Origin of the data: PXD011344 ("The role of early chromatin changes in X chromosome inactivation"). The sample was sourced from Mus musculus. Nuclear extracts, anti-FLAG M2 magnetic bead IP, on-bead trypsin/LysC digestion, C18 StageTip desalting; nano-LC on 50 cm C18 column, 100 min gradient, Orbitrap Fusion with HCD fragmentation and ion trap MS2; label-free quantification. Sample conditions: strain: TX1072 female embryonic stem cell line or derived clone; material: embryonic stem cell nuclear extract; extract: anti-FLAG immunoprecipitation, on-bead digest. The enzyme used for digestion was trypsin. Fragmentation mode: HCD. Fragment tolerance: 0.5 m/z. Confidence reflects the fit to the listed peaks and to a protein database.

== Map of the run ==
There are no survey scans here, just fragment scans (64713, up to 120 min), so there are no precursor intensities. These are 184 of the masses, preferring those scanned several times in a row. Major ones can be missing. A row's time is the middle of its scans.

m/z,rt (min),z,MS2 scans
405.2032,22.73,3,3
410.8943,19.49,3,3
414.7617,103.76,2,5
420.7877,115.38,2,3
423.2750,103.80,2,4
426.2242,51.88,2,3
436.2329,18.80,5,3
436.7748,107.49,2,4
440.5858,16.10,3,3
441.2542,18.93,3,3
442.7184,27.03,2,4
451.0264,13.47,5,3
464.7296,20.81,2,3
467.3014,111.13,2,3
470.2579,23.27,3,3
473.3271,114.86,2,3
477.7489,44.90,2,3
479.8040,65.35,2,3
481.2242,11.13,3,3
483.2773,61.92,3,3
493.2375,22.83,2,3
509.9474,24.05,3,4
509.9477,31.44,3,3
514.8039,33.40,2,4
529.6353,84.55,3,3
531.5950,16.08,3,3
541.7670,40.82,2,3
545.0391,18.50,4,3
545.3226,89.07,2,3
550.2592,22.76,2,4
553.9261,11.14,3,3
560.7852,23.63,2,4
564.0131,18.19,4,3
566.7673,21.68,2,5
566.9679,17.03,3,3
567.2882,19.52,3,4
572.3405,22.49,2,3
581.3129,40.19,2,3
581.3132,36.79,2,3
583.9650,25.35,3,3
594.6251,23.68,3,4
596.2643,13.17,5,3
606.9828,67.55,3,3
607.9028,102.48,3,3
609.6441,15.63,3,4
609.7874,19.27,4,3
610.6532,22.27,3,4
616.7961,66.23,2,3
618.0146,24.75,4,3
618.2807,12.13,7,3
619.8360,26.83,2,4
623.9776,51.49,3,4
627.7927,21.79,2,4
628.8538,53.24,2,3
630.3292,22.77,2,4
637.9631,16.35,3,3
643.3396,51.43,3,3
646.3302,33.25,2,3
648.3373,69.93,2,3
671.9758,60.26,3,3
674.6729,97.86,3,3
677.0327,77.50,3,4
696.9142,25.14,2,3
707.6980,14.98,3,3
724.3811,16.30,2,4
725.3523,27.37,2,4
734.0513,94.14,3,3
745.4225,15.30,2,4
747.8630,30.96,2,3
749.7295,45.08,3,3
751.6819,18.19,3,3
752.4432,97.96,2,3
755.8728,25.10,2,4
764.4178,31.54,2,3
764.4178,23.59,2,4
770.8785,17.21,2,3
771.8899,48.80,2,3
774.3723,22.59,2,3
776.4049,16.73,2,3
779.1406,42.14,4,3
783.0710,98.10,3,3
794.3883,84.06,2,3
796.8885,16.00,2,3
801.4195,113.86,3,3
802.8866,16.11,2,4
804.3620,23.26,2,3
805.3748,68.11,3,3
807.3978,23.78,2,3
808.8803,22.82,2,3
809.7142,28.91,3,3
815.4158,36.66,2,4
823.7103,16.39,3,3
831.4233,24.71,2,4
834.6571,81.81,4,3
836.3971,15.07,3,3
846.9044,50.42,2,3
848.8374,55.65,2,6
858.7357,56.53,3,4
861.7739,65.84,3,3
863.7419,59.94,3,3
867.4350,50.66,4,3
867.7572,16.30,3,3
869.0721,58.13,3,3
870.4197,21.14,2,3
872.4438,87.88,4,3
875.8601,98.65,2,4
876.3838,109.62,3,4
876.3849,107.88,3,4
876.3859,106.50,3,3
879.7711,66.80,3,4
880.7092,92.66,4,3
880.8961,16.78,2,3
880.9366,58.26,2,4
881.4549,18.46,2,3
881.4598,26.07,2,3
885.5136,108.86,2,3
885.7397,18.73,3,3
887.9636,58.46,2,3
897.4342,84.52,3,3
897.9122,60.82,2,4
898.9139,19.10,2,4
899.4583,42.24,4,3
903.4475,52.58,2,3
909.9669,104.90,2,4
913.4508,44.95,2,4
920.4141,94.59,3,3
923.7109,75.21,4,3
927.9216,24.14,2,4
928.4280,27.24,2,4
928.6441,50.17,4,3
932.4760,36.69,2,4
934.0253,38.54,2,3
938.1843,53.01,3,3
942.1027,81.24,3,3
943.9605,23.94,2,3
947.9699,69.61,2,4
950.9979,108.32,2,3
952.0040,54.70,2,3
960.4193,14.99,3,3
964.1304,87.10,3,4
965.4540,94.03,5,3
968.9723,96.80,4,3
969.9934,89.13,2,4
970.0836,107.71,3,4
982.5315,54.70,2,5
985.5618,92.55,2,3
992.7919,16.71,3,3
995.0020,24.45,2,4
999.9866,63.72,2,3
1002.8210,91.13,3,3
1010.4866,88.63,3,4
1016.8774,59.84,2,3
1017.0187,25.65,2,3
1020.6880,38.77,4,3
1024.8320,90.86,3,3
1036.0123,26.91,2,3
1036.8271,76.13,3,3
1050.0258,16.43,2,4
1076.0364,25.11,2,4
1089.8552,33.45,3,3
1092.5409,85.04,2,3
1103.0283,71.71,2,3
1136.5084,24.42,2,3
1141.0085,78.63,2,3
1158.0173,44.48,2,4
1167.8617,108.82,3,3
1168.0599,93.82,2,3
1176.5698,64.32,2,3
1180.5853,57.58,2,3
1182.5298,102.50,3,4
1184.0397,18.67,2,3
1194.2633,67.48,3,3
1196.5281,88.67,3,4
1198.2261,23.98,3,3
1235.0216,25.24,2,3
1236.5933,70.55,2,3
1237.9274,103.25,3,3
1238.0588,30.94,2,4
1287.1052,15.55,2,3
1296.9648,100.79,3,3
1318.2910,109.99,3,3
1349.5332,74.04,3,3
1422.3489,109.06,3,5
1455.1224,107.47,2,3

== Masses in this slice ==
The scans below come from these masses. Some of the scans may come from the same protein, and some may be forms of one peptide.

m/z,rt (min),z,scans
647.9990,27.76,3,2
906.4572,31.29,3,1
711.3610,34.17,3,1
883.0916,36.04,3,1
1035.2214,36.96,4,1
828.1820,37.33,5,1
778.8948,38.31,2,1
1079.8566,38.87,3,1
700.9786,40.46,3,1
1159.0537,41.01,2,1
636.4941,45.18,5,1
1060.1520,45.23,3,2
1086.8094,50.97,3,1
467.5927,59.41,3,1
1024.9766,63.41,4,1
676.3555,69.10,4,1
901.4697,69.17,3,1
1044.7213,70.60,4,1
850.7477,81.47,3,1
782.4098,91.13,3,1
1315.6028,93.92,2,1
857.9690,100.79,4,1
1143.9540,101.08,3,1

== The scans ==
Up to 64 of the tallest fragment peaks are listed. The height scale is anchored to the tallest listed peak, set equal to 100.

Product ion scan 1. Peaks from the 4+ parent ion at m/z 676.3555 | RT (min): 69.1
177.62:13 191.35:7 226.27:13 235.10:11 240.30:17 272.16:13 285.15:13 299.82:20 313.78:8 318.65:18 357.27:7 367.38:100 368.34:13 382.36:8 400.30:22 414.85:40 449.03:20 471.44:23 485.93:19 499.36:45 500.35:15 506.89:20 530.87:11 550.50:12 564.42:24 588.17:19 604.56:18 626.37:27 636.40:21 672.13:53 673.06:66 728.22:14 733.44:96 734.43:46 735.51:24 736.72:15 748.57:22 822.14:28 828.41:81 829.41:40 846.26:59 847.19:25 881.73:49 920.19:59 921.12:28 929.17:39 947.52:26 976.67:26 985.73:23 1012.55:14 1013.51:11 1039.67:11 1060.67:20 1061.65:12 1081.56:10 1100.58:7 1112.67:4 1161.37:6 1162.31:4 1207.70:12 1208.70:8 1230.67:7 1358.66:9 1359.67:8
Plausible peptides: {"ARGPPFSDLASMQHFITLPHVQPR": 0.99}
Peaks accounted for: 272.16 y2, 400.30 y3, 499.36 y4, 636.40 y5, 318.65 y5++, 733.44 y6, 367.38 y6++, 947.52 y8, 1060.67 y9, 530.87 y9++, 1207.70 y10, 604.56 y10++, 673.06 y11++, 846.26 y14++, 564.42 y14+++, 881.73 y15++, 588.17 y15+++, 1112.67 y19++, 1161.37 y20++, 285.15 b3, 240.30 b5++, 626.37 b6, 313.78 b6++, 357.27 b7++, 828.41 b8, 414.85 b8++, 471.44 b9++, 1012.55 b10, 506.89 b10++, 550.50 b11++, 1230.67 b12, 1358.66 b13, 748.57 b14++, 822.14 b15++, 929.17 b17++, 985.73 b18++, 1081.56 b11-H2O, 920.19 b17-H2O++, 976.67 b18-H2O++, 672.13 p-H2O++++, 500.35 y4 isotope, 734.43 y6 isotope, 829.41 b8 isotope, 1013.51 b10 isotope, 1061.65 y9 isotope, 1208.70 y10 isotope, 1359.67 b13 isotope

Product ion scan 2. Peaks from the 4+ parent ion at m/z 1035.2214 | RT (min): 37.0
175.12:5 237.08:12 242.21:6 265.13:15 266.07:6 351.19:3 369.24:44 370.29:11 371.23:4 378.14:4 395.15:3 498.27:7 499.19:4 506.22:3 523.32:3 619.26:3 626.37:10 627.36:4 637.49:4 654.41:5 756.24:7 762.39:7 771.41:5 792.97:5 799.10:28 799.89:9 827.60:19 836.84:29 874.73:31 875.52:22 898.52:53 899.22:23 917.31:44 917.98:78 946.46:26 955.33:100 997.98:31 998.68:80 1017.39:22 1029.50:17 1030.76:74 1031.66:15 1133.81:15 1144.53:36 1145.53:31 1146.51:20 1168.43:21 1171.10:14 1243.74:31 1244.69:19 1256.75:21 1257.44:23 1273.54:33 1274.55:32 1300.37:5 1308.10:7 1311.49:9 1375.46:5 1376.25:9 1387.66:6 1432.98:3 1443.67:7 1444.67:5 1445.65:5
Plausible peptides: {"TYLQQHEETPASHEKEGYHQLN[Deamidated]AGIEGCCSGIQEPPR": 0.20, "TYLQQHEETPASHEKEGYHQ[Deamidated]LNAGIEGCCSGIQEPPR": 0.15, "TYLQQ[Deamidated]HEETPASHEKEGYHQLNAGIEGCCSGIQEPPR": 0.15, "TYLQQHEETPASHEKEGYHQLNAGIEGCCSGIQEPPR isolated at M+1": 0.05}
Peaks accounted for (first sequence): 175.12 y1, 369.24 y3, 498.27 y4, 626.37 y5, 1243.74 y23++, 265.13 b2, 378.14 b3, 506.22 b4, 771.41 b6, 1029.50 b8, 1133.81 b19++, 756.24 b19+++, 799.10 b20+++, 1311.49 b22++, 874.73 b22+++, 898.52 b23+++, 1017.39 b27+++, 351.19 y3-H2O, 1171.10 y22-H2O++, 237.08 a2, 955.33 b25+++ or b16++, 1257.44 b34+++ or y12-H2O, 1030.76 p-H2O++++, 370.29 y3 isotope, 627.36 y5 isotope

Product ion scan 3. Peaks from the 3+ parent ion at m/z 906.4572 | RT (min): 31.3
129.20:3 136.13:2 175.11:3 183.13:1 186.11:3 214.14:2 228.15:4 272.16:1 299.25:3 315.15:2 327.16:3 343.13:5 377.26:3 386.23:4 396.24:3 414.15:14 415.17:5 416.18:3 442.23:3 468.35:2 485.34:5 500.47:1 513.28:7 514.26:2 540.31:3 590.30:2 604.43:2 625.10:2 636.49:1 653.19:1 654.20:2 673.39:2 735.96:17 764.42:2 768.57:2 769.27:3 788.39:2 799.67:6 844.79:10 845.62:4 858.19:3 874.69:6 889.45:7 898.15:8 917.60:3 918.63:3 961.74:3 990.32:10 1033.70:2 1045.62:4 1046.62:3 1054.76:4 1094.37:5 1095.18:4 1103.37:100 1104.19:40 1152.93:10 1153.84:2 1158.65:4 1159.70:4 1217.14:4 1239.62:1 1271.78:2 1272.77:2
Plausible peptides: {"ADVGAVPEGSFPSTYKEHLKEAQTR": 0.99}
Peaks accounted for: 175.11 y1, 1239.62 y10, 961.74 y16++, 990.32 y17++, 1054.76 y18++, 1103.37 y19++, 735.96 y19+++, 1152.93 y20++, 343.13 b4, 414.15 b5, 513.28 b6, 396.24 b5-H2O, 844.79 y14++ or y23+++, 136.13 imm(Y), 415.17 b5 isotope, 514.26 b6 isotope

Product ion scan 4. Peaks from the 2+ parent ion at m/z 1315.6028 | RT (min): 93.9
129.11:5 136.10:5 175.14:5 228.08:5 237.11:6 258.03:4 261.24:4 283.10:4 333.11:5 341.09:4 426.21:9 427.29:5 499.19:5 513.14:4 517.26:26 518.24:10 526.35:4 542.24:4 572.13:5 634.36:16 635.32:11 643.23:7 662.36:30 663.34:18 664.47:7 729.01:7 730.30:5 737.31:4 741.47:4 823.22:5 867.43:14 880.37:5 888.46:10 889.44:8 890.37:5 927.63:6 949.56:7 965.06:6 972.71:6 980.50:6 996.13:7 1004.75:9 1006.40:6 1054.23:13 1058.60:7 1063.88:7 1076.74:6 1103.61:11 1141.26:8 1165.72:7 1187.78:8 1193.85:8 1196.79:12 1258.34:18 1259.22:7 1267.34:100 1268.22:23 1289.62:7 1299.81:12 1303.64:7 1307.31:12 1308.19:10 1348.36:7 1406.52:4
Plausible peptides: {"YFDVHPEPAASLFLNTSGS[Phospho]PSWK": 0.85, "YFDVHPEPAASLFLNTS[Phospho]GSPSWK": 0.10}
Peaks accounted for (first sequence): 333.11 y2, 517.26 y4, 1303.64 y11, 426.21 b3, 662.36 b5, 888.46 b7, 129.11 y1-H2O, 499.19 y4-H2O, 643.23 y6-H3PO4, 730.30 y7-H3PO4, 1058.60 y10-H3PO4, 1004.75 y19-H3PO4++, 1193.85 b22-H3PO4++, 283.10 a2, 634.36 a5, 518.24 y4 isotope

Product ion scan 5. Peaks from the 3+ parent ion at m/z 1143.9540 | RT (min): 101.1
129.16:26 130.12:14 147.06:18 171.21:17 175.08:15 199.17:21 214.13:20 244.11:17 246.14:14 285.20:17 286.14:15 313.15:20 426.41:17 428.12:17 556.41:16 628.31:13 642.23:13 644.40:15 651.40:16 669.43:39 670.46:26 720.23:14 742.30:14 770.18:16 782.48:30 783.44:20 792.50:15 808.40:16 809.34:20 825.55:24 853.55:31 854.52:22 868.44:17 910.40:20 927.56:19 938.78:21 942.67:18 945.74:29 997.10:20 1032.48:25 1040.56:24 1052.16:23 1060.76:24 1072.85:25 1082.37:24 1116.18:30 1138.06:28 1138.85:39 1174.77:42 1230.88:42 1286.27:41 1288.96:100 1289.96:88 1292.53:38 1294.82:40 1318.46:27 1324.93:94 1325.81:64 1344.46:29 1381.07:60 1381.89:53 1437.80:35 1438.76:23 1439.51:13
Plausible peptides: {"AAAVDKLLAGDEIVAINDVSLSGFRQEAICLVK isolated at M+1": 0.30, "AAAVDKLLAGDEIVAIN[Deamidated]DVSLSGFRQEAICLVK": 0.30, "AAAVDKLLAGDEIVAINDVSLSGFRQ[Deamidated]EAICLVK": 0.20}
Peaks accounted for (first sequence): 147.06 y1, 246.14 y2, 1032.48 y19++, 1288.96 y24++, 1381.07 y26++, 214.13 b3, 313.15 b4, 428.12 b5, 556.41 b6, 669.43 b7, 782.48 b8, 853.55 b9, 910.40 b10, 1437.80 b15, 1040.56 b21++, 129.16 y1-H2O, 628.31 y6-H2O, 651.40 b7-H2O, 285.20 a4, 825.55 y15++ or a9, 1072.85 y30+++ or y20-H2O++, 854.52 b9 isotope, 1438.76 b15 isotope

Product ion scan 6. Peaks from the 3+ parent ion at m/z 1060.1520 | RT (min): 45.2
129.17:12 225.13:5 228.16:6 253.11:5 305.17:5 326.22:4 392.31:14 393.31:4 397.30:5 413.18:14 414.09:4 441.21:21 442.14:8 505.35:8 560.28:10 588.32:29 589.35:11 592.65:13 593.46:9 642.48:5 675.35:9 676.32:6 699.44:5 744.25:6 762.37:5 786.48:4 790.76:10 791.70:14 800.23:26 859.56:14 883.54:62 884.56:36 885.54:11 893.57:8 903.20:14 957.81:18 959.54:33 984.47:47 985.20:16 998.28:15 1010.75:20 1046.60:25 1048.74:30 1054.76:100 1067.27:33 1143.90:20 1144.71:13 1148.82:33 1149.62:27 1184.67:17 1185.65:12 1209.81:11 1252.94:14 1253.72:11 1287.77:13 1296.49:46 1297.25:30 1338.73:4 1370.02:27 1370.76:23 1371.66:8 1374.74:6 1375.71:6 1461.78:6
Plausible peptides: {"TSDHFSSMGSIDSLDHSSQLYPSGHLSSAK": 0.99}
Peaks accounted for: 305.17 y3, 392.31 y4, 505.35 y5, 253.11 y5++, 642.48 y6, 699.44 y7, 786.48 y8, 883.54 y9, 1046.60 y10, 1287.77 y12, 1374.74 y13, 1461.78 y14, 800.23 y15++, 957.81 y18++, 1143.90 y22++, 1252.94 y24++, 1296.49 y25++, 1370.02 y26++, 959.54 y27+++, 441.21 b4, 588.32 b5, 675.35 b6, 762.37 b7, 893.57 b8, 859.56 b16++, 903.20 b17++, 1010.75 b19++, 1067.27 b20++, 1148.82 b21++, 129.17 y1-H2O, 413.18 a4, 560.28 a5, 393.31 y4 isotope, 442.14 b4 isotope, 589.35 b5 isotope, 884.56 y9 isotope, 1375.71 y13 isotope

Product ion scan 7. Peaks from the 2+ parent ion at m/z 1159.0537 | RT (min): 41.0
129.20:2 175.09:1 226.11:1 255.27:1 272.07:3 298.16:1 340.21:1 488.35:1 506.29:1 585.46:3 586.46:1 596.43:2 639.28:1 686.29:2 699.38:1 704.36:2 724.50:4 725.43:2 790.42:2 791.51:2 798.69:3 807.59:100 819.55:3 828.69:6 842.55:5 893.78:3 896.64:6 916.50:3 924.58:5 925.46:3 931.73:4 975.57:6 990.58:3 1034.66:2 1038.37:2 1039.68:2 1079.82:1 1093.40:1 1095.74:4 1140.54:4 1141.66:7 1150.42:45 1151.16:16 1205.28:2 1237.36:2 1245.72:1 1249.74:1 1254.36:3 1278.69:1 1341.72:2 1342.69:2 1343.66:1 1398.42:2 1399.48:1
Plausible peptides: {"QSQSTGDPQGLQDRPSCFIPR": 0.90}
Peaks accounted for: 272.07 y2, 819.55 y7, 975.57 y8, 807.59 y14++, 1150.42 p-H2O++

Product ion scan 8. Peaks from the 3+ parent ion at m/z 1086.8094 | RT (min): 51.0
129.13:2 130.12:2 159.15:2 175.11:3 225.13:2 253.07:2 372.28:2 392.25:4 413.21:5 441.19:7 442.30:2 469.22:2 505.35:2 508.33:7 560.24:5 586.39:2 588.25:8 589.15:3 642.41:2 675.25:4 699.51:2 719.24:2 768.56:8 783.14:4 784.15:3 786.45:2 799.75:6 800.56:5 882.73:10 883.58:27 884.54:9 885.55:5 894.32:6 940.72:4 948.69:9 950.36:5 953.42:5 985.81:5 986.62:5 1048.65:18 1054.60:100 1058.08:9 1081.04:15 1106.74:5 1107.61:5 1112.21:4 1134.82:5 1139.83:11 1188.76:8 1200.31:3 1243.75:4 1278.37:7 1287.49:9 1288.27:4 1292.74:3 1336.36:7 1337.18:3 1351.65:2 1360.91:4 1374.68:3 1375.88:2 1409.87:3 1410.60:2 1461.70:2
Against scan 6, this peptide measures about 79.97 Da heavier. Recurring here: that scan's y4, y5, y6, y7, y8, y9, y13 and y14. Shifted by that mass, divided by the ion's charge: that scan's b21++ to 1188.76, y24++ to 1292.74, y25++ to 1336.36, y26++ to 1409.87.
Plausible peptides: {"TSDHFSSMGSIDS[Phospho]LDHSSQLYPSGHLSSAK": 0.55, "TSDHFSSMGS[Phospho]IDSLDHSSQLYPSGHLSSAK": 0.30, "TSDHFSS[Phospho]MGSIDSLDHSSQLYPSGHLSSAK": 0.05}
Peaks accounted for (first sequence): 392.25 y4, 505.35 y5, 642.41 y6, 699.51 y7, 786.45 y8, 883.58 y9, 1374.68 y13, 1461.70 y14, 1292.74 y24++, 1336.36 y25++, 1409.87 y26++, 441.19 b4, 588.25 b5, 675.25 b6, 950.36 b9, 1188.76 b21++, 768.56 y8-H2O, 948.69 y18-H3PO4++, 1134.82 y22-H3PO4++, 1200.31 y23-H3PO4++, 1243.75 y24-H3PO4++, 1360.91 y26-H3PO4++, 894.32 b17-H3PO4++, 1058.08 b20-H3PO4++, 1139.83 b21-H3PO4++, 413.21 a4, 560.24 a5, 1287.49 y12 or y25-H3PO4++, 1054.60 p-H3PO4+++, 1081.04 p-H2O+++, 589.15 b5 isotope, 884.54 y9 isotope, 1375.88 y13 isotope

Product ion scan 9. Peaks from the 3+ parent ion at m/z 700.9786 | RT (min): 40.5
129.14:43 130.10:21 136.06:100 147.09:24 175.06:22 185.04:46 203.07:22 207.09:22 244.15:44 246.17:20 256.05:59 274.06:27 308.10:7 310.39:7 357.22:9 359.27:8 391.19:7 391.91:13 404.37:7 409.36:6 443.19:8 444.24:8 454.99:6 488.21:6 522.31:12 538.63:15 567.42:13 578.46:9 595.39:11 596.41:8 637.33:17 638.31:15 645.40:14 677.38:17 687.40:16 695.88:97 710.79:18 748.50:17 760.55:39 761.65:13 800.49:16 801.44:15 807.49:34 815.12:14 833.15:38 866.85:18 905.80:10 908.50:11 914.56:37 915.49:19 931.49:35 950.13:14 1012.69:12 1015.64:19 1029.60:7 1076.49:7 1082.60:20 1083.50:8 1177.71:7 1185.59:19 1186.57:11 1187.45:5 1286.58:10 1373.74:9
Plausible peptides: {"DSAYGSFSTCSSTPDHTLPK": 0.99}
Peaks accounted for: 147.09 y1, 244.15 y2, 357.22 y3, 595.39 y5, 807.49 y7, 404.37 y7++, 908.50 y8, 454.99 y8++, 1082.60 y10, 1185.59 y11, 1286.58 y12, 1373.74 y13, 760.55 y14++, 833.15 y16++, 914.56 y17++, 950.13 y18++, 203.07 b2, 274.06 b3, 129.14 y1-H2O, 185.04 b2-H2O, 256.05 b3-H2O, 175.06 a2, 246.17 a3, 687.40 y13++ or b14-H2O++, 136.06 imm(Y), 1083.50 y10 isotope, 1186.57 y11 isotope

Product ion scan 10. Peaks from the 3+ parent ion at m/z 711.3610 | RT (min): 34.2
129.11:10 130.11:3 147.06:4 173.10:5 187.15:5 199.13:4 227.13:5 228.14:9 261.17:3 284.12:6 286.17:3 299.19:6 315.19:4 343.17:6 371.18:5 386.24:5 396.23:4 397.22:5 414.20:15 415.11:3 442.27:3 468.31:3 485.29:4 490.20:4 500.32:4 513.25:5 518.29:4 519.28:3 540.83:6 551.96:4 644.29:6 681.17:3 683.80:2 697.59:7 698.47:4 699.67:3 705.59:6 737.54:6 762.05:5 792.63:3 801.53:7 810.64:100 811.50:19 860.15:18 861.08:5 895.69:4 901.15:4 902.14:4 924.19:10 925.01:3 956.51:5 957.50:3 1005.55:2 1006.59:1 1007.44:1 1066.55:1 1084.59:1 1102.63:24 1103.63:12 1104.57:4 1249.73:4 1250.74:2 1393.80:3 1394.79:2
Relative to scan 3, the neutral mass is about 585.29 Da lighter. The peaks in common include scan 3's b4, b5 and b6. Shifted by that mass, divided by the ion's charge: that scan's y17++ to 697.59 (y12++ here), y18++ to 762.05 (y13++ here), y19++ to 810.64 (y14++ here), y20++ to 860.15 (y15++ here).
Plausible peptides: {"ADVGAVPEGSFPSTYKEHLK": 0.98}
Peaks accounted for: 147.06 y1, 397.22 y3, 1005.55 y8, 1102.63 y9, 551.96 y9++, 1249.73 y10, 1393.80 y12, 697.59 y12++, 762.05 y13++, 810.64 y14++, 860.15 y15++, 895.69 y16++, 924.19 y17++, 187.15 b2, 286.17 b3, 343.17 b4, 414.20 b5, 513.25 b6, 442.27 b10++, 129.11 y1-H2O, 396.23 b5-H2O, 415.11 b5 isotope, 1006.59 y8 isotope, 1103.63 y9 isotope, 1250.74 y10 isotope, 1394.79 y12 isotope

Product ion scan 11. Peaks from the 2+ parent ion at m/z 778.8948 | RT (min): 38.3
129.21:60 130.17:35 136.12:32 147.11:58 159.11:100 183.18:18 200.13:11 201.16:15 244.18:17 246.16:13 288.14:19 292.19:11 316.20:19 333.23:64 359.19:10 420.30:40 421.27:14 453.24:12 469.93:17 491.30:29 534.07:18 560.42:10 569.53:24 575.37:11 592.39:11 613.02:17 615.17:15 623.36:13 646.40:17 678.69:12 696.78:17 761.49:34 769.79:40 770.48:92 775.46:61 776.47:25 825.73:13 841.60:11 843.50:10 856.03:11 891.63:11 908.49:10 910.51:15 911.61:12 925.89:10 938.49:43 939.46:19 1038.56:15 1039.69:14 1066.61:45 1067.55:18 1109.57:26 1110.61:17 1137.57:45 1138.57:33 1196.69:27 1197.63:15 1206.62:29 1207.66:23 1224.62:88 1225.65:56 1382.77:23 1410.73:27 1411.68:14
Plausible peptides: {"RLGTFAEYQASWK": 0.99}
Peaks accounted for: 147.11 y1, 333.23 y2, 420.30 y3, 491.30 y4, 575.37 b5, 646.40 b6, 775.46 b7, 938.49 b8, 469.93 b8++, 1066.61 b9, 1137.57 b10, 569.53 b10++, 1224.62 b11, 613.02 b11++, 1410.73 b12, 316.20 y2-NH3, 1206.62 b11-H2O, 129.21 a1, 910.51 a8, 1038.56 a9, 1109.57 a10, 1196.69 a11, 1382.77 y12-H2O or a12, 769.79 p-H2O++, 136.12 imm(Y), 159.11 imm(W), 421.27 y3 isotope, 776.47 b7 isotope, 939.46 b8 isotope, 1067.55 b9 isotope, 1138.57 b10 isotope, 1225.65 b11 isotope, 1411.68 b12 isotope

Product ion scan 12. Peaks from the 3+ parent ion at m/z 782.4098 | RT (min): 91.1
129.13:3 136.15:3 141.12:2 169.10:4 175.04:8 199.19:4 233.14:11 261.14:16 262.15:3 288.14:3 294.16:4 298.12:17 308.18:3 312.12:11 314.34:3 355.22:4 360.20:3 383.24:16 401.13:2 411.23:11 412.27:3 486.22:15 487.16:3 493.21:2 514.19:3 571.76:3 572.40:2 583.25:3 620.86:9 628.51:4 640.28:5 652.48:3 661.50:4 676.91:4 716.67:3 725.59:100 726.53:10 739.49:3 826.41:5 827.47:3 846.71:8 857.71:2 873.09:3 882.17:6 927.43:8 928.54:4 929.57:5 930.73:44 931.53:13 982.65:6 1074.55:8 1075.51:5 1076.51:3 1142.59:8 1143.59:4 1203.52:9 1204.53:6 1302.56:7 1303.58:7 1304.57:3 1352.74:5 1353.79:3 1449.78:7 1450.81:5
Plausible peptides: {"[Gln->pyro-Glu]-QSLACPAELPPLPSGLERDQIK": 0.90}
Peaks accounted for: 1142.59 y10, 571.76 y10++, 628.51 y11++, 1352.74 y12, 676.91 y12++, 1449.78 y13, 725.59 y13++, 846.71 y15++, 882.17 y16++, 930.73 y17++, 620.86 y17+++, 1074.55 y20++, 199.19 b2, 312.12 b3, 383.24 b4, 486.22 b5, 583.25 b6, 1203.52 b12, 129.13 y1-H2O, 294.16 b3-H2O, 355.22 a4, 487.16 b5 isotope, 1143.59 y10 isotope, 1204.53 b12 isotope, 1353.79 y12 isotope, 1450.81 y13 isotope

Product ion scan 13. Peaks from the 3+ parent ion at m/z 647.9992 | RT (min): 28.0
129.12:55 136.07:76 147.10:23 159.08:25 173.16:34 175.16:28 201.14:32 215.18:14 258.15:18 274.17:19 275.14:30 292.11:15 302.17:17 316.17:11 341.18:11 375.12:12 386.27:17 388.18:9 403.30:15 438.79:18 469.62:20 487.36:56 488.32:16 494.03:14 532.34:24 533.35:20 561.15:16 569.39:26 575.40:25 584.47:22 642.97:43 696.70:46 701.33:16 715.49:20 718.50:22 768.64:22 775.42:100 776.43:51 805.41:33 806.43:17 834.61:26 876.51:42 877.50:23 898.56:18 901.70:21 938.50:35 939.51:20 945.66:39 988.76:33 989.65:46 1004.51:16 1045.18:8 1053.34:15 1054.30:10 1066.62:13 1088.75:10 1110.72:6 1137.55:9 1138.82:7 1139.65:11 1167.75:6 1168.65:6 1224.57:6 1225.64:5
Against scan 11, the neutral mass is about 385.20 Da heavier. Recurring here: that scan's b7, b8, b8++, b9, b10, b10++, b11 and y1. Moved by the same mass: scan 11's y2 to 718.50 (y5 here), y3 to 805.41 (y6 here), y4 to 876.51 (y7 here).
Plausible peptides: {"RLGTFAEYQASWKEQK": 0.99}
Peaks accounted for: 147.10 y1, 275.14 y2, 532.34 y4, 718.50 y5, 805.41 y6, 403.30 y6++, 876.51 y7, 438.79 y7++, 1004.51 y8, 1167.75 y9, 584.47 y9++, 775.42 b7, 388.18 b7++, 938.50 b8, 469.62 b8++, 1066.62 b9, 1137.55 b10, 569.39 b10++, 1224.57 b11, 834.61 b14++, 898.56 b15++, 258.15 y2-NH3, 386.27 y3-H2O, 701.33 y5-NH3, 129.12 a1 or y1-H2O, 575.40 b5 or y9-H2O++, 136.07 imm(Y), 159.08 imm(W), 776.43 b7 isotope, 806.43 y6 isotope, 877.50 y7 isotope, 939.51 b8 isotope, 1168.65 y9 isotope, 1225.64 b11 isotope

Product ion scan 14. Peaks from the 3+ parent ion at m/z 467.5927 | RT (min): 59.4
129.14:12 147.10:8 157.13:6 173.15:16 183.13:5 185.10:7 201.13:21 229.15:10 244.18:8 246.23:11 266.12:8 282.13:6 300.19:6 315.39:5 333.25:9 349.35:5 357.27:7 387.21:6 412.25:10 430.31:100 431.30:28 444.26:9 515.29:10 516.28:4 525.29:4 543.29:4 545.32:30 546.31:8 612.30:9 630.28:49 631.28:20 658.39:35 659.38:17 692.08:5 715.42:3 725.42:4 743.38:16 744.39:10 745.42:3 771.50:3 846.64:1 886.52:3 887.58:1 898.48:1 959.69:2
Plausible peptides: {"DKSLADILDPSVK": 0.99}
Peaks accounted for: 147.10 y1, 246.23 y2, 333.25 y3, 430.31 y4, 545.32 y5, 658.39 y6, 771.50 y7, 886.52 y8, 244.18 b2, 444.26 b4, 515.29 b5, 630.28 b6, 743.38 b7, 129.14 y1-H2O, 229.15 y2-NH3, 412.25 y4-H2O, 612.30 b6-H2O, 725.42 b7-H2O, 431.30 y4 isotope, 516.28 b5 isotope, 546.31 y5 isotope, 631.28 b6 isotope, 659.38 y6 isotope, 744.39 b7 isotope, 887.58 y8 isotope

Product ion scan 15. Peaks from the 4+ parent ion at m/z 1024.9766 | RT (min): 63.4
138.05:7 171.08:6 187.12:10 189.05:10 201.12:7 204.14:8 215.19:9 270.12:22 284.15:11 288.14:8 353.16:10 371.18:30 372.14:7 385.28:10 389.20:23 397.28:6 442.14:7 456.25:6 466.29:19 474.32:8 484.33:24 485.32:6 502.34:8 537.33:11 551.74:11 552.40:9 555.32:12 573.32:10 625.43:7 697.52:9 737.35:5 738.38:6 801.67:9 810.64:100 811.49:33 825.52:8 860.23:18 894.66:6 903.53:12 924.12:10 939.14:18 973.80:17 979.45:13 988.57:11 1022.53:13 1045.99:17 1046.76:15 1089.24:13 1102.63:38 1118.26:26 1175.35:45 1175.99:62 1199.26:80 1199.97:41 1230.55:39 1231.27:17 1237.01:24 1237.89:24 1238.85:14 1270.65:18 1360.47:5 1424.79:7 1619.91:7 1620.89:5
Plausible peptides: {"STVTLAGDSEAEDCAGDWRADVGAVPEGSFPSTYKEHLK isolated at M+1": 0.85}
Peaks accounted for: 397.28 y3, 1102.63 y9, 551.74 y9++, 625.43 y10++, 697.52 y12++, 1619.91 y14, 810.64 y14++, 860.23 y15++, 924.12 y17++, 1237.89 y22++, 825.52 y22+++, 979.45 y27+++, 1045.99 y29+++, 1089.24 y30+++, 1118.26 y31+++, 1175.35 y33+++, 1199.26 y34+++, 1270.65 y36+++, 189.05 b2, 288.14 b3, 389.20 b4, 502.34 b5, 573.32 b6, 988.57 y8-NH3, 171.08 b2-H2O, 270.12 b3-H2O, 371.18 b4-H2O, 484.33 b5-H2O, 555.32 b6-H2O, 474.32 a5, 372.14 b4-H2O isotope, 485.32 b5-H2O isotope, 1620.89 y14 isotope

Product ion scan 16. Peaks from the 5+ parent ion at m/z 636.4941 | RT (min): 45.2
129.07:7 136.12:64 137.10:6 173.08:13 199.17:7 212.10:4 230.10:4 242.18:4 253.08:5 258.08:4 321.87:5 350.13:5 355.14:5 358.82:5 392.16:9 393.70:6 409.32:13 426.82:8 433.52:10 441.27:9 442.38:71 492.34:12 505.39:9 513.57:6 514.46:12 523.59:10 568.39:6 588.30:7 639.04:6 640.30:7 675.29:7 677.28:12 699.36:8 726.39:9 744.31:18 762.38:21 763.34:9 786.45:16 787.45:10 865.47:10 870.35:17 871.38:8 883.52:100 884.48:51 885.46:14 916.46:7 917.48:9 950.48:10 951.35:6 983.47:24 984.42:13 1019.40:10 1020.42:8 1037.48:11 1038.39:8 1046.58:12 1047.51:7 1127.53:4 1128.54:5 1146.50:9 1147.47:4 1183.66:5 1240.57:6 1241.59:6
Same neutral mass as scan 6, at another charge and at about the same time. The peaks in common include scan 6's b6, b7, y4, y5, y7, y8, y9 and y10.
Plausible peptides: {"TSDHFSSMGSIDSLDHSSQLYPSGHLSSAK": 0.99}
Peaks accounted for: 392.16 y4, 505.39 y5, 321.87 y6++, 699.36 y7, 786.45 y8, 393.70 y8++, 883.52 y9, 442.38 y9++, 1046.58 y10, 441.27 b4, 588.30 b5, 675.29 b6, 762.38 b7, 950.48 b9, 1037.48 b10, 1240.57 b23++, 129.07 y1-H2O, 865.47 y9-H2O, 744.31 b7-H2O, 1019.40 b10-H2O, 136.12 imm(Y), 763.34 b7 isotope, 787.45 y8 isotope, 884.48 y9 isotope, 951.35 b9 isotope, 1038.39 b10 isotope, 1047.51 y10 isotope

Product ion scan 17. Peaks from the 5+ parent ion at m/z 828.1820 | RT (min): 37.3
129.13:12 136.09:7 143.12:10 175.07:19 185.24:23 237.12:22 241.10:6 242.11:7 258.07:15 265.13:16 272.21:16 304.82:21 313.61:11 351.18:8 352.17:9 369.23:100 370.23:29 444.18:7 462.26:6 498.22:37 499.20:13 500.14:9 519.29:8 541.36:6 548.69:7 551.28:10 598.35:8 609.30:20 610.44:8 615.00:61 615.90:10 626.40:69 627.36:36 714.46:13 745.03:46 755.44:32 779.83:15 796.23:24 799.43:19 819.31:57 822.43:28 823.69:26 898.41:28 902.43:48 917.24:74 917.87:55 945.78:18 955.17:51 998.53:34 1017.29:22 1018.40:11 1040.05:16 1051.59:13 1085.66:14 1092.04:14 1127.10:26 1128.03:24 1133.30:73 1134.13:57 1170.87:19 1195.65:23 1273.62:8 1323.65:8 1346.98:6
Plausible peptides: {"TYLQQHEETPASHEKEGYHQLNAGIEGCCSGIQEPPR": 0.90}
Peaks accounted for: 175.07 y1, 272.21 y2, 369.23 y3, 185.24 y3++, 498.22 y4, 626.40 y5, 313.61 y5++, 796.23 y7, 265.13 b2, 1133.30 b19++, 1346.98 b23++, 898.41 b23+++, 917.24 b24+++, 1085.66 b29+++, 351.18 y3-H2O, 352.17 y3-NH3, 609.30 y5-NH3, 237.12 a2, 955.17 b16++ or b25+++, 136.09 imm(Y), 370.23 y3 isotope, 499.20 y4 isotope, 610.44 y5-NH3 isotope, 627.36 y5 isotope

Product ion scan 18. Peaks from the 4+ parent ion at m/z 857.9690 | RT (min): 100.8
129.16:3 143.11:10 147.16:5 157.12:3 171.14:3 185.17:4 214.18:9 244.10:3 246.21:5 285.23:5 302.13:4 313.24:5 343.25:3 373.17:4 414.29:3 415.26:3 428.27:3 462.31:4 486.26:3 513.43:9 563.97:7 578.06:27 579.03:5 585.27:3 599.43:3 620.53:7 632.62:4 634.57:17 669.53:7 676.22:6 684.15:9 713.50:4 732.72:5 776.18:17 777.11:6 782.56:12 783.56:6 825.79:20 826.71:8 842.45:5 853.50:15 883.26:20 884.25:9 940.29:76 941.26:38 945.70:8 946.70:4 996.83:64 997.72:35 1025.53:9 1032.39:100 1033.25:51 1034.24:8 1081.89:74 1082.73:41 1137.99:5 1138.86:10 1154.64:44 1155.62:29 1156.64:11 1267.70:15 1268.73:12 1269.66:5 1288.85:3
Plausible peptides: {"AAAVDKLLAGDEIVAINDVSLSGFRQEAICLVK": 0.99}
Peaks accounted for: 147.16 y1, 246.21 y2, 462.31 y4, 632.62 y11++, 825.79 y15++, 996.83 y18++, 1032.39 y19++, 1081.89 y20++, 1288.85 y24++, 143.11 b2, 214.18 b3, 313.24 b4, 428.27 b5, 669.53 b7, 782.56 b8, 853.50 b9, 1025.53 b11, 513.43 b11++, 1154.64 b12, 578.06 b12++, 1267.70 b13, 634.57 b13++, 684.15 b14++, 129.16 y1-H2O, 285.23 a4, 776.18 b16++ or y14++, 883.26 y16++ or y25+++, 940.29 b19++ or y17++, 783.56 b8 isotope, 1155.62 b12 isotope, 1268.73 b13 isotope

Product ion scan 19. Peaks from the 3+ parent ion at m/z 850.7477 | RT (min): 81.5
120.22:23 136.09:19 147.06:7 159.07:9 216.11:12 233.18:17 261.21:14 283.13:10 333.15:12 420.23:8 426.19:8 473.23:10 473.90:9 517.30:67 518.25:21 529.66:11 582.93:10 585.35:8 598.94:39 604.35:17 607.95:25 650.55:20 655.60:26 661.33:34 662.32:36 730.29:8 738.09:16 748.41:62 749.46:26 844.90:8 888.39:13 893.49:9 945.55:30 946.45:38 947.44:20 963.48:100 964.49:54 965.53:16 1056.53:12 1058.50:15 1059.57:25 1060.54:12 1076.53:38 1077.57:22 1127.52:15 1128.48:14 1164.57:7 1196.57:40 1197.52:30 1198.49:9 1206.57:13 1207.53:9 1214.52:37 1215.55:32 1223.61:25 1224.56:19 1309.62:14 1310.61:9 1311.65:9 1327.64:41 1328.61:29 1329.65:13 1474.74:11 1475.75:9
Against scan 4, this peptide measures about 79.97 Da lighter. The peaks in common include that scan's b3, b5, b7, y2 and y4. Moved by the same mass: that scan's y11 to 1223.61.
Plausible peptides: {"YFDVHPEPAASLFLNTSGSPSWK": 0.99}
Peaks accounted for: 147.06 y1, 333.15 y2, 420.23 y3, 517.30 y4, 604.35 y5, 661.33 y6, 748.41 y7, 963.48 y9, 1076.53 y10, 1223.61 y11, 426.19 b3, 662.32 b5, 888.39 b7, 1056.53 b9, 1127.52 b10, 1214.52 b11, 607.95 b11++, 1327.64 b12, 1474.74 b13, 738.09 b13++, 730.29 y7-H2O, 946.45 y9-NH3, 1058.50 y10-H2O, 1059.57 y10-NH3, 1206.57 y11-NH3, 1196.57 b11-H2O, 598.94 b11-H2O++, 1309.62 b12-H2O, 283.13 a2, 844.90 p-H2O+++, 120.22 imm(F), 136.09 imm(Y), 159.07 imm(W), 518.25 y4 isotope, 749.46 y7 isotope, 947.44 y9-NH3 isotope, 964.49 y9 isotope, 1060.54 y10-NH3 isotope, 1077.57 y10 isotope, 1197.52 b11-H2O isotope, 1207.53 y11-NH3 isotope, 1215.55 b11 isotope, 1224.56 y11 isotope, 1310.61 b12-H2O isotope, 1328.61 b12 isotope, 1475.75 b13 isotope

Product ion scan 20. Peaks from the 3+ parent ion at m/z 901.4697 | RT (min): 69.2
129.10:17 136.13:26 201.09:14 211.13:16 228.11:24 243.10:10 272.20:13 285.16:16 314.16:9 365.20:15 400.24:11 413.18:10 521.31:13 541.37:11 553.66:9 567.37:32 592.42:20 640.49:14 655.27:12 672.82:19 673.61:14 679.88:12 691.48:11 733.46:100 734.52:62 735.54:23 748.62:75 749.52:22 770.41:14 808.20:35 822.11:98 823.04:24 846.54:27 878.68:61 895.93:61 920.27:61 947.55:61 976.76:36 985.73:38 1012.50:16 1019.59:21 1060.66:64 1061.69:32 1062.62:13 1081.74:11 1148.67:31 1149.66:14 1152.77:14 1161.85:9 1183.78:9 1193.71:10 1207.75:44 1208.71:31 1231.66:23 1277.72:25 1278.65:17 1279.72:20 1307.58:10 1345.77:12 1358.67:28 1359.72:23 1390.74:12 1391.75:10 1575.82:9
Same neutral mass as scan 1, at another charge and at about the same time. Shared peaks include scan 1's b18++, y2, y3, y6, y8, y9, y10 and y11++.
Plausible peptides: {"ARGPPFSDLASMQHFITLPHVQPR": 0.99}
Peaks accounted for: 272.20 y2, 400.24 y3, 733.46 y6, 846.54 y7, 947.55 y8, 1060.66 y9, 1207.75 y10, 672.82 y11++, 228.11 b2, 285.16 b3, 314.16 b6++, 1012.50 b10, 1358.67 b13, 679.88 b13++, 748.62 b14++, 822.11 b15++, 878.68 b16++, 985.73 b18++, 211.13 b2-NH3, 365.20 b4-NH3, 920.27 b17-H2O++, 976.76 b18-H2O++, 734.52 y6 isotope, 1061.69 y9 isotope, 1208.71 y10 isotope, 1359.72 b13 isotope

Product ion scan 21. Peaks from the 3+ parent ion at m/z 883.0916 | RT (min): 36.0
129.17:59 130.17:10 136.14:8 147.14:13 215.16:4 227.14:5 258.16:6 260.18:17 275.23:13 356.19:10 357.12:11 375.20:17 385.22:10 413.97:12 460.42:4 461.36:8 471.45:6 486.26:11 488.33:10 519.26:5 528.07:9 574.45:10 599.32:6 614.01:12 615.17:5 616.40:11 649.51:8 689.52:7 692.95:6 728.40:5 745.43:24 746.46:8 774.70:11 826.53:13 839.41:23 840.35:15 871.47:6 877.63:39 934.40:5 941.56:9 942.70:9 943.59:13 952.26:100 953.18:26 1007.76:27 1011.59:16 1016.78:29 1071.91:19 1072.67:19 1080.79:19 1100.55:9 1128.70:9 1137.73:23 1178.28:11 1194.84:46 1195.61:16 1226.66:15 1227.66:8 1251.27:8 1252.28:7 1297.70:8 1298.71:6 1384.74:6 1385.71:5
Plausible peptides: {"MKDLQEPEEYSAGDLDHDLSVKK": 0.99}
Peaks accounted for: 147.14 y1, 275.23 y2, 461.36 y4, 574.45 y5, 689.52 y6, 826.53 y7, 413.97 y7++, 941.56 y8, 528.07 y9++, 1226.66 y11, 614.01 y11++, 1297.70 y12, 649.51 y12++, 1384.74 y13, 692.95 y13++, 774.70 y14++, 952.26 y17++, 1016.78 y18++, 1080.79 y19++, 1194.84 y21++, 260.18 b2, 375.20 b3, 488.33 b4, 616.40 b5, 745.43 b6, 486.26 b8++, 1100.55 b9, 1137.73 b20++, 1251.27 b22++, 129.17 y1-H2O, 258.16 y2-NH3, 357.12 b3-H2O, 599.32 b5-NH3, 728.40 b6-NH3, 1178.28 b21-H2O++, 1128.70 b20-H2O++ or y20-NH3++, 136.14 imm(Y), 746.46 b6 isotope, 1227.66 y11 isotope, 1298.71 y12 isotope, 1385.71 y13 isotope

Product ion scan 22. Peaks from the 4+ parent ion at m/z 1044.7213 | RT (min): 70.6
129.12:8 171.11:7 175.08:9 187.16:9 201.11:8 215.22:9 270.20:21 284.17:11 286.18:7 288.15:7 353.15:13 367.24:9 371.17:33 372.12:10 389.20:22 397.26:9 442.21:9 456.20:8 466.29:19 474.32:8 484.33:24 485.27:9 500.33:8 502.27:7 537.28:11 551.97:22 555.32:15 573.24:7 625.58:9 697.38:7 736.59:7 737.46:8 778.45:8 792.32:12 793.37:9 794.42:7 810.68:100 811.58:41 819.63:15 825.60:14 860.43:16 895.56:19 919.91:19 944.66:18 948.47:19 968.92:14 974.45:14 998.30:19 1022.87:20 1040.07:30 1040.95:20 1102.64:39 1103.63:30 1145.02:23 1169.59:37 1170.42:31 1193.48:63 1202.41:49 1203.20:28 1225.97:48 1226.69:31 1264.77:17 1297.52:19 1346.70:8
Compared with scan 10, this peptide measures about 2043.79 Da heavier. The peaks in common include scan 10's y3, y9, y9++, y12++, y14++ and y16++.
Plausible peptides: {"STVTLAGDS[Phospho]EAEDCAGDWRADVGAVPEGSFPSTYKEHLK": 0.65}
Peaks accounted for: 397.26 y3, 1102.64 y9, 551.97 y9++, 625.58 y10++, 697.38 y12++, 810.68 y14++, 895.56 y16++, 825.60 y22+++, 1225.97 y34+++, 288.15 b3, 389.20 b4, 502.27 b5, 573.24 b6, 1022.87 b19++, 129.12 y1-H2O, 171.11 b2-H2O, 270.20 b3-H2O, 371.17 b4-H2O, 484.33 b5-H2O, 555.32 b6-H2O, 474.32 a5, 1145.02 b23-H3PO4++ or y21++, 372.12 b4-H2O isotope, 485.27 b5-H2O isotope, 1103.63 y9 isotope

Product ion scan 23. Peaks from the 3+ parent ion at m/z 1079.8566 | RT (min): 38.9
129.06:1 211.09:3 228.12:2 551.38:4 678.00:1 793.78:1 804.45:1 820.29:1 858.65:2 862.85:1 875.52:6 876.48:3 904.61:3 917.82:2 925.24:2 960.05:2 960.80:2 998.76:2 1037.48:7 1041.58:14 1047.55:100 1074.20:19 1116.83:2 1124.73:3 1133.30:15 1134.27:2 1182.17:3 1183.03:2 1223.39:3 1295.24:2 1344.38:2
Plausible peptides: {"ARPPEPRPPSTPAPPVRDSCSS[Phospho]PPSLNYGK": 0.65, "ARPPEPRPPSTPAPPVRDSCS[Phospho]SPPSLNYGK": 0.10, "ARPPEPRPPSTPAPPVRDS[Phospho]CSSPPSLNYGK": 0.10}
Peaks accounted for (first sequence): 875.52 y8, 1344.38 y25++, 228.12 b2, 551.38 b5, 804.45 b7, 960.05 b18++, 1295.24 y25-H3PO4++, 211.09 b2-NH3, 1133.30 b22-H3PO4++, 1047.55 p-H3PO4+++, 1074.20 p-H2O+++, 876.48 y8 isotope

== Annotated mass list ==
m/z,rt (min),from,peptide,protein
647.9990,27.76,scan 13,RLGTFAEYQASWKEQK,Shroom2
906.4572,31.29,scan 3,ADVGAVPEGSFPSTYKEHLKEAQTR,Shroom2
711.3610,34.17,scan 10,ADVGAVPEGSFPSTYKEHLK,Shroom2
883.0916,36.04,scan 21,MKDLQEPEEYSAGDLDHDLSVKK,Shroom2
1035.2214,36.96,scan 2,TYLQQHEETPASHEKEGYHQLN[Deamidated]AGIEGCCSGIQEPPR (only a guess),"Shroom2, if the peptide is right"
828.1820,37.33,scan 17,TYLQQHEETPASHEKEGYHQLNAGIEGCCSGIQEPPR,Shroom2
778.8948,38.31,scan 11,RLGTFAEYQASWK,Shroom2
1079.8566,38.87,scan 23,ARPPEPRPPSTPAPPVRDSCSS[Phospho]PPSLNYGK (site uncertain),Shroom2
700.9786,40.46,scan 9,DSAYGSFSTCSSTPDHTLPK,Shroom2
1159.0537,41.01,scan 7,QSQSTGDPQGLQDRPSCFIPR,Shroom2
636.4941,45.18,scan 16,TSDHFSSMGSIDSLDHSSQLYPSGHLSSAK,Shroom2
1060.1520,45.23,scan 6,TSDHFSSMGSIDSLDHSSQLYPSGHLSSAK,Shroom2
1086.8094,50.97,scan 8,TSDHFSSMGSIDS[Phospho]LDHSSQLYPSGHLSSAK (site uncertain),Shroom2
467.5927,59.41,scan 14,DKSLADILDPSVK,Shroom2
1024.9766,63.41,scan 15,STVTLAGDSEAEDCAGDWRADVGAVPEGSFPSTYKEHLK isolated at M+1,Shroom2
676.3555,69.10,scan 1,ARGPPFSDLASMQHFITLPHVQPR,Shroom2
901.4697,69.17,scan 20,ARGPPFSDLASMQHFITLPHVQPR,Shroom2
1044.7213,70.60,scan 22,STVTLAGDS[Phospho]EAEDCAGDWRADVGAVPEGSFPSTYKEHLK (uncertain),"Shroom2, if the peptide is right"
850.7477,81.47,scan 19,YFDVHPEPAASLFLNTSGSPSWK,Shroom2
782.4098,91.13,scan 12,[Gln->pyro-Glu]-QSLACPAELPPLPSGLERDQIK,Shroom2
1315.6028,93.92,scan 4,YFDVHPEPAASLFLNTSGS[Phospho]PSWK (site uncertain),Shroom2
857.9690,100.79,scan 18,AAAVDKLLAGDEIVAINDVSLSGFRQEAICLVK,Shroom2
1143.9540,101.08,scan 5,AAAVDKLLAGDEIVAINDVSLSGFRQEAICLVK isolated at M+1 (only a guess),"Shroom2, if the peptide is right"

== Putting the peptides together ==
- Scans 1, 3, 4, 6, 7, 8, 9, 10, 11, 12, 13, 14, 15, 16, 17, 18, 19, 20, 21 and 23: 16 peptides of Protein Shroom2 (Shroom2, A2ALU4). These scans cover residues 62-94, 122-144, 168-197, 212-231, 257-277, 341-364, 539-575, 668-711, 907-922, 1097-1118, 1144-1173, 1195-1207 and 1280-1302 of its 1481 residues. Scans 2, 5 and 22 may belong here too.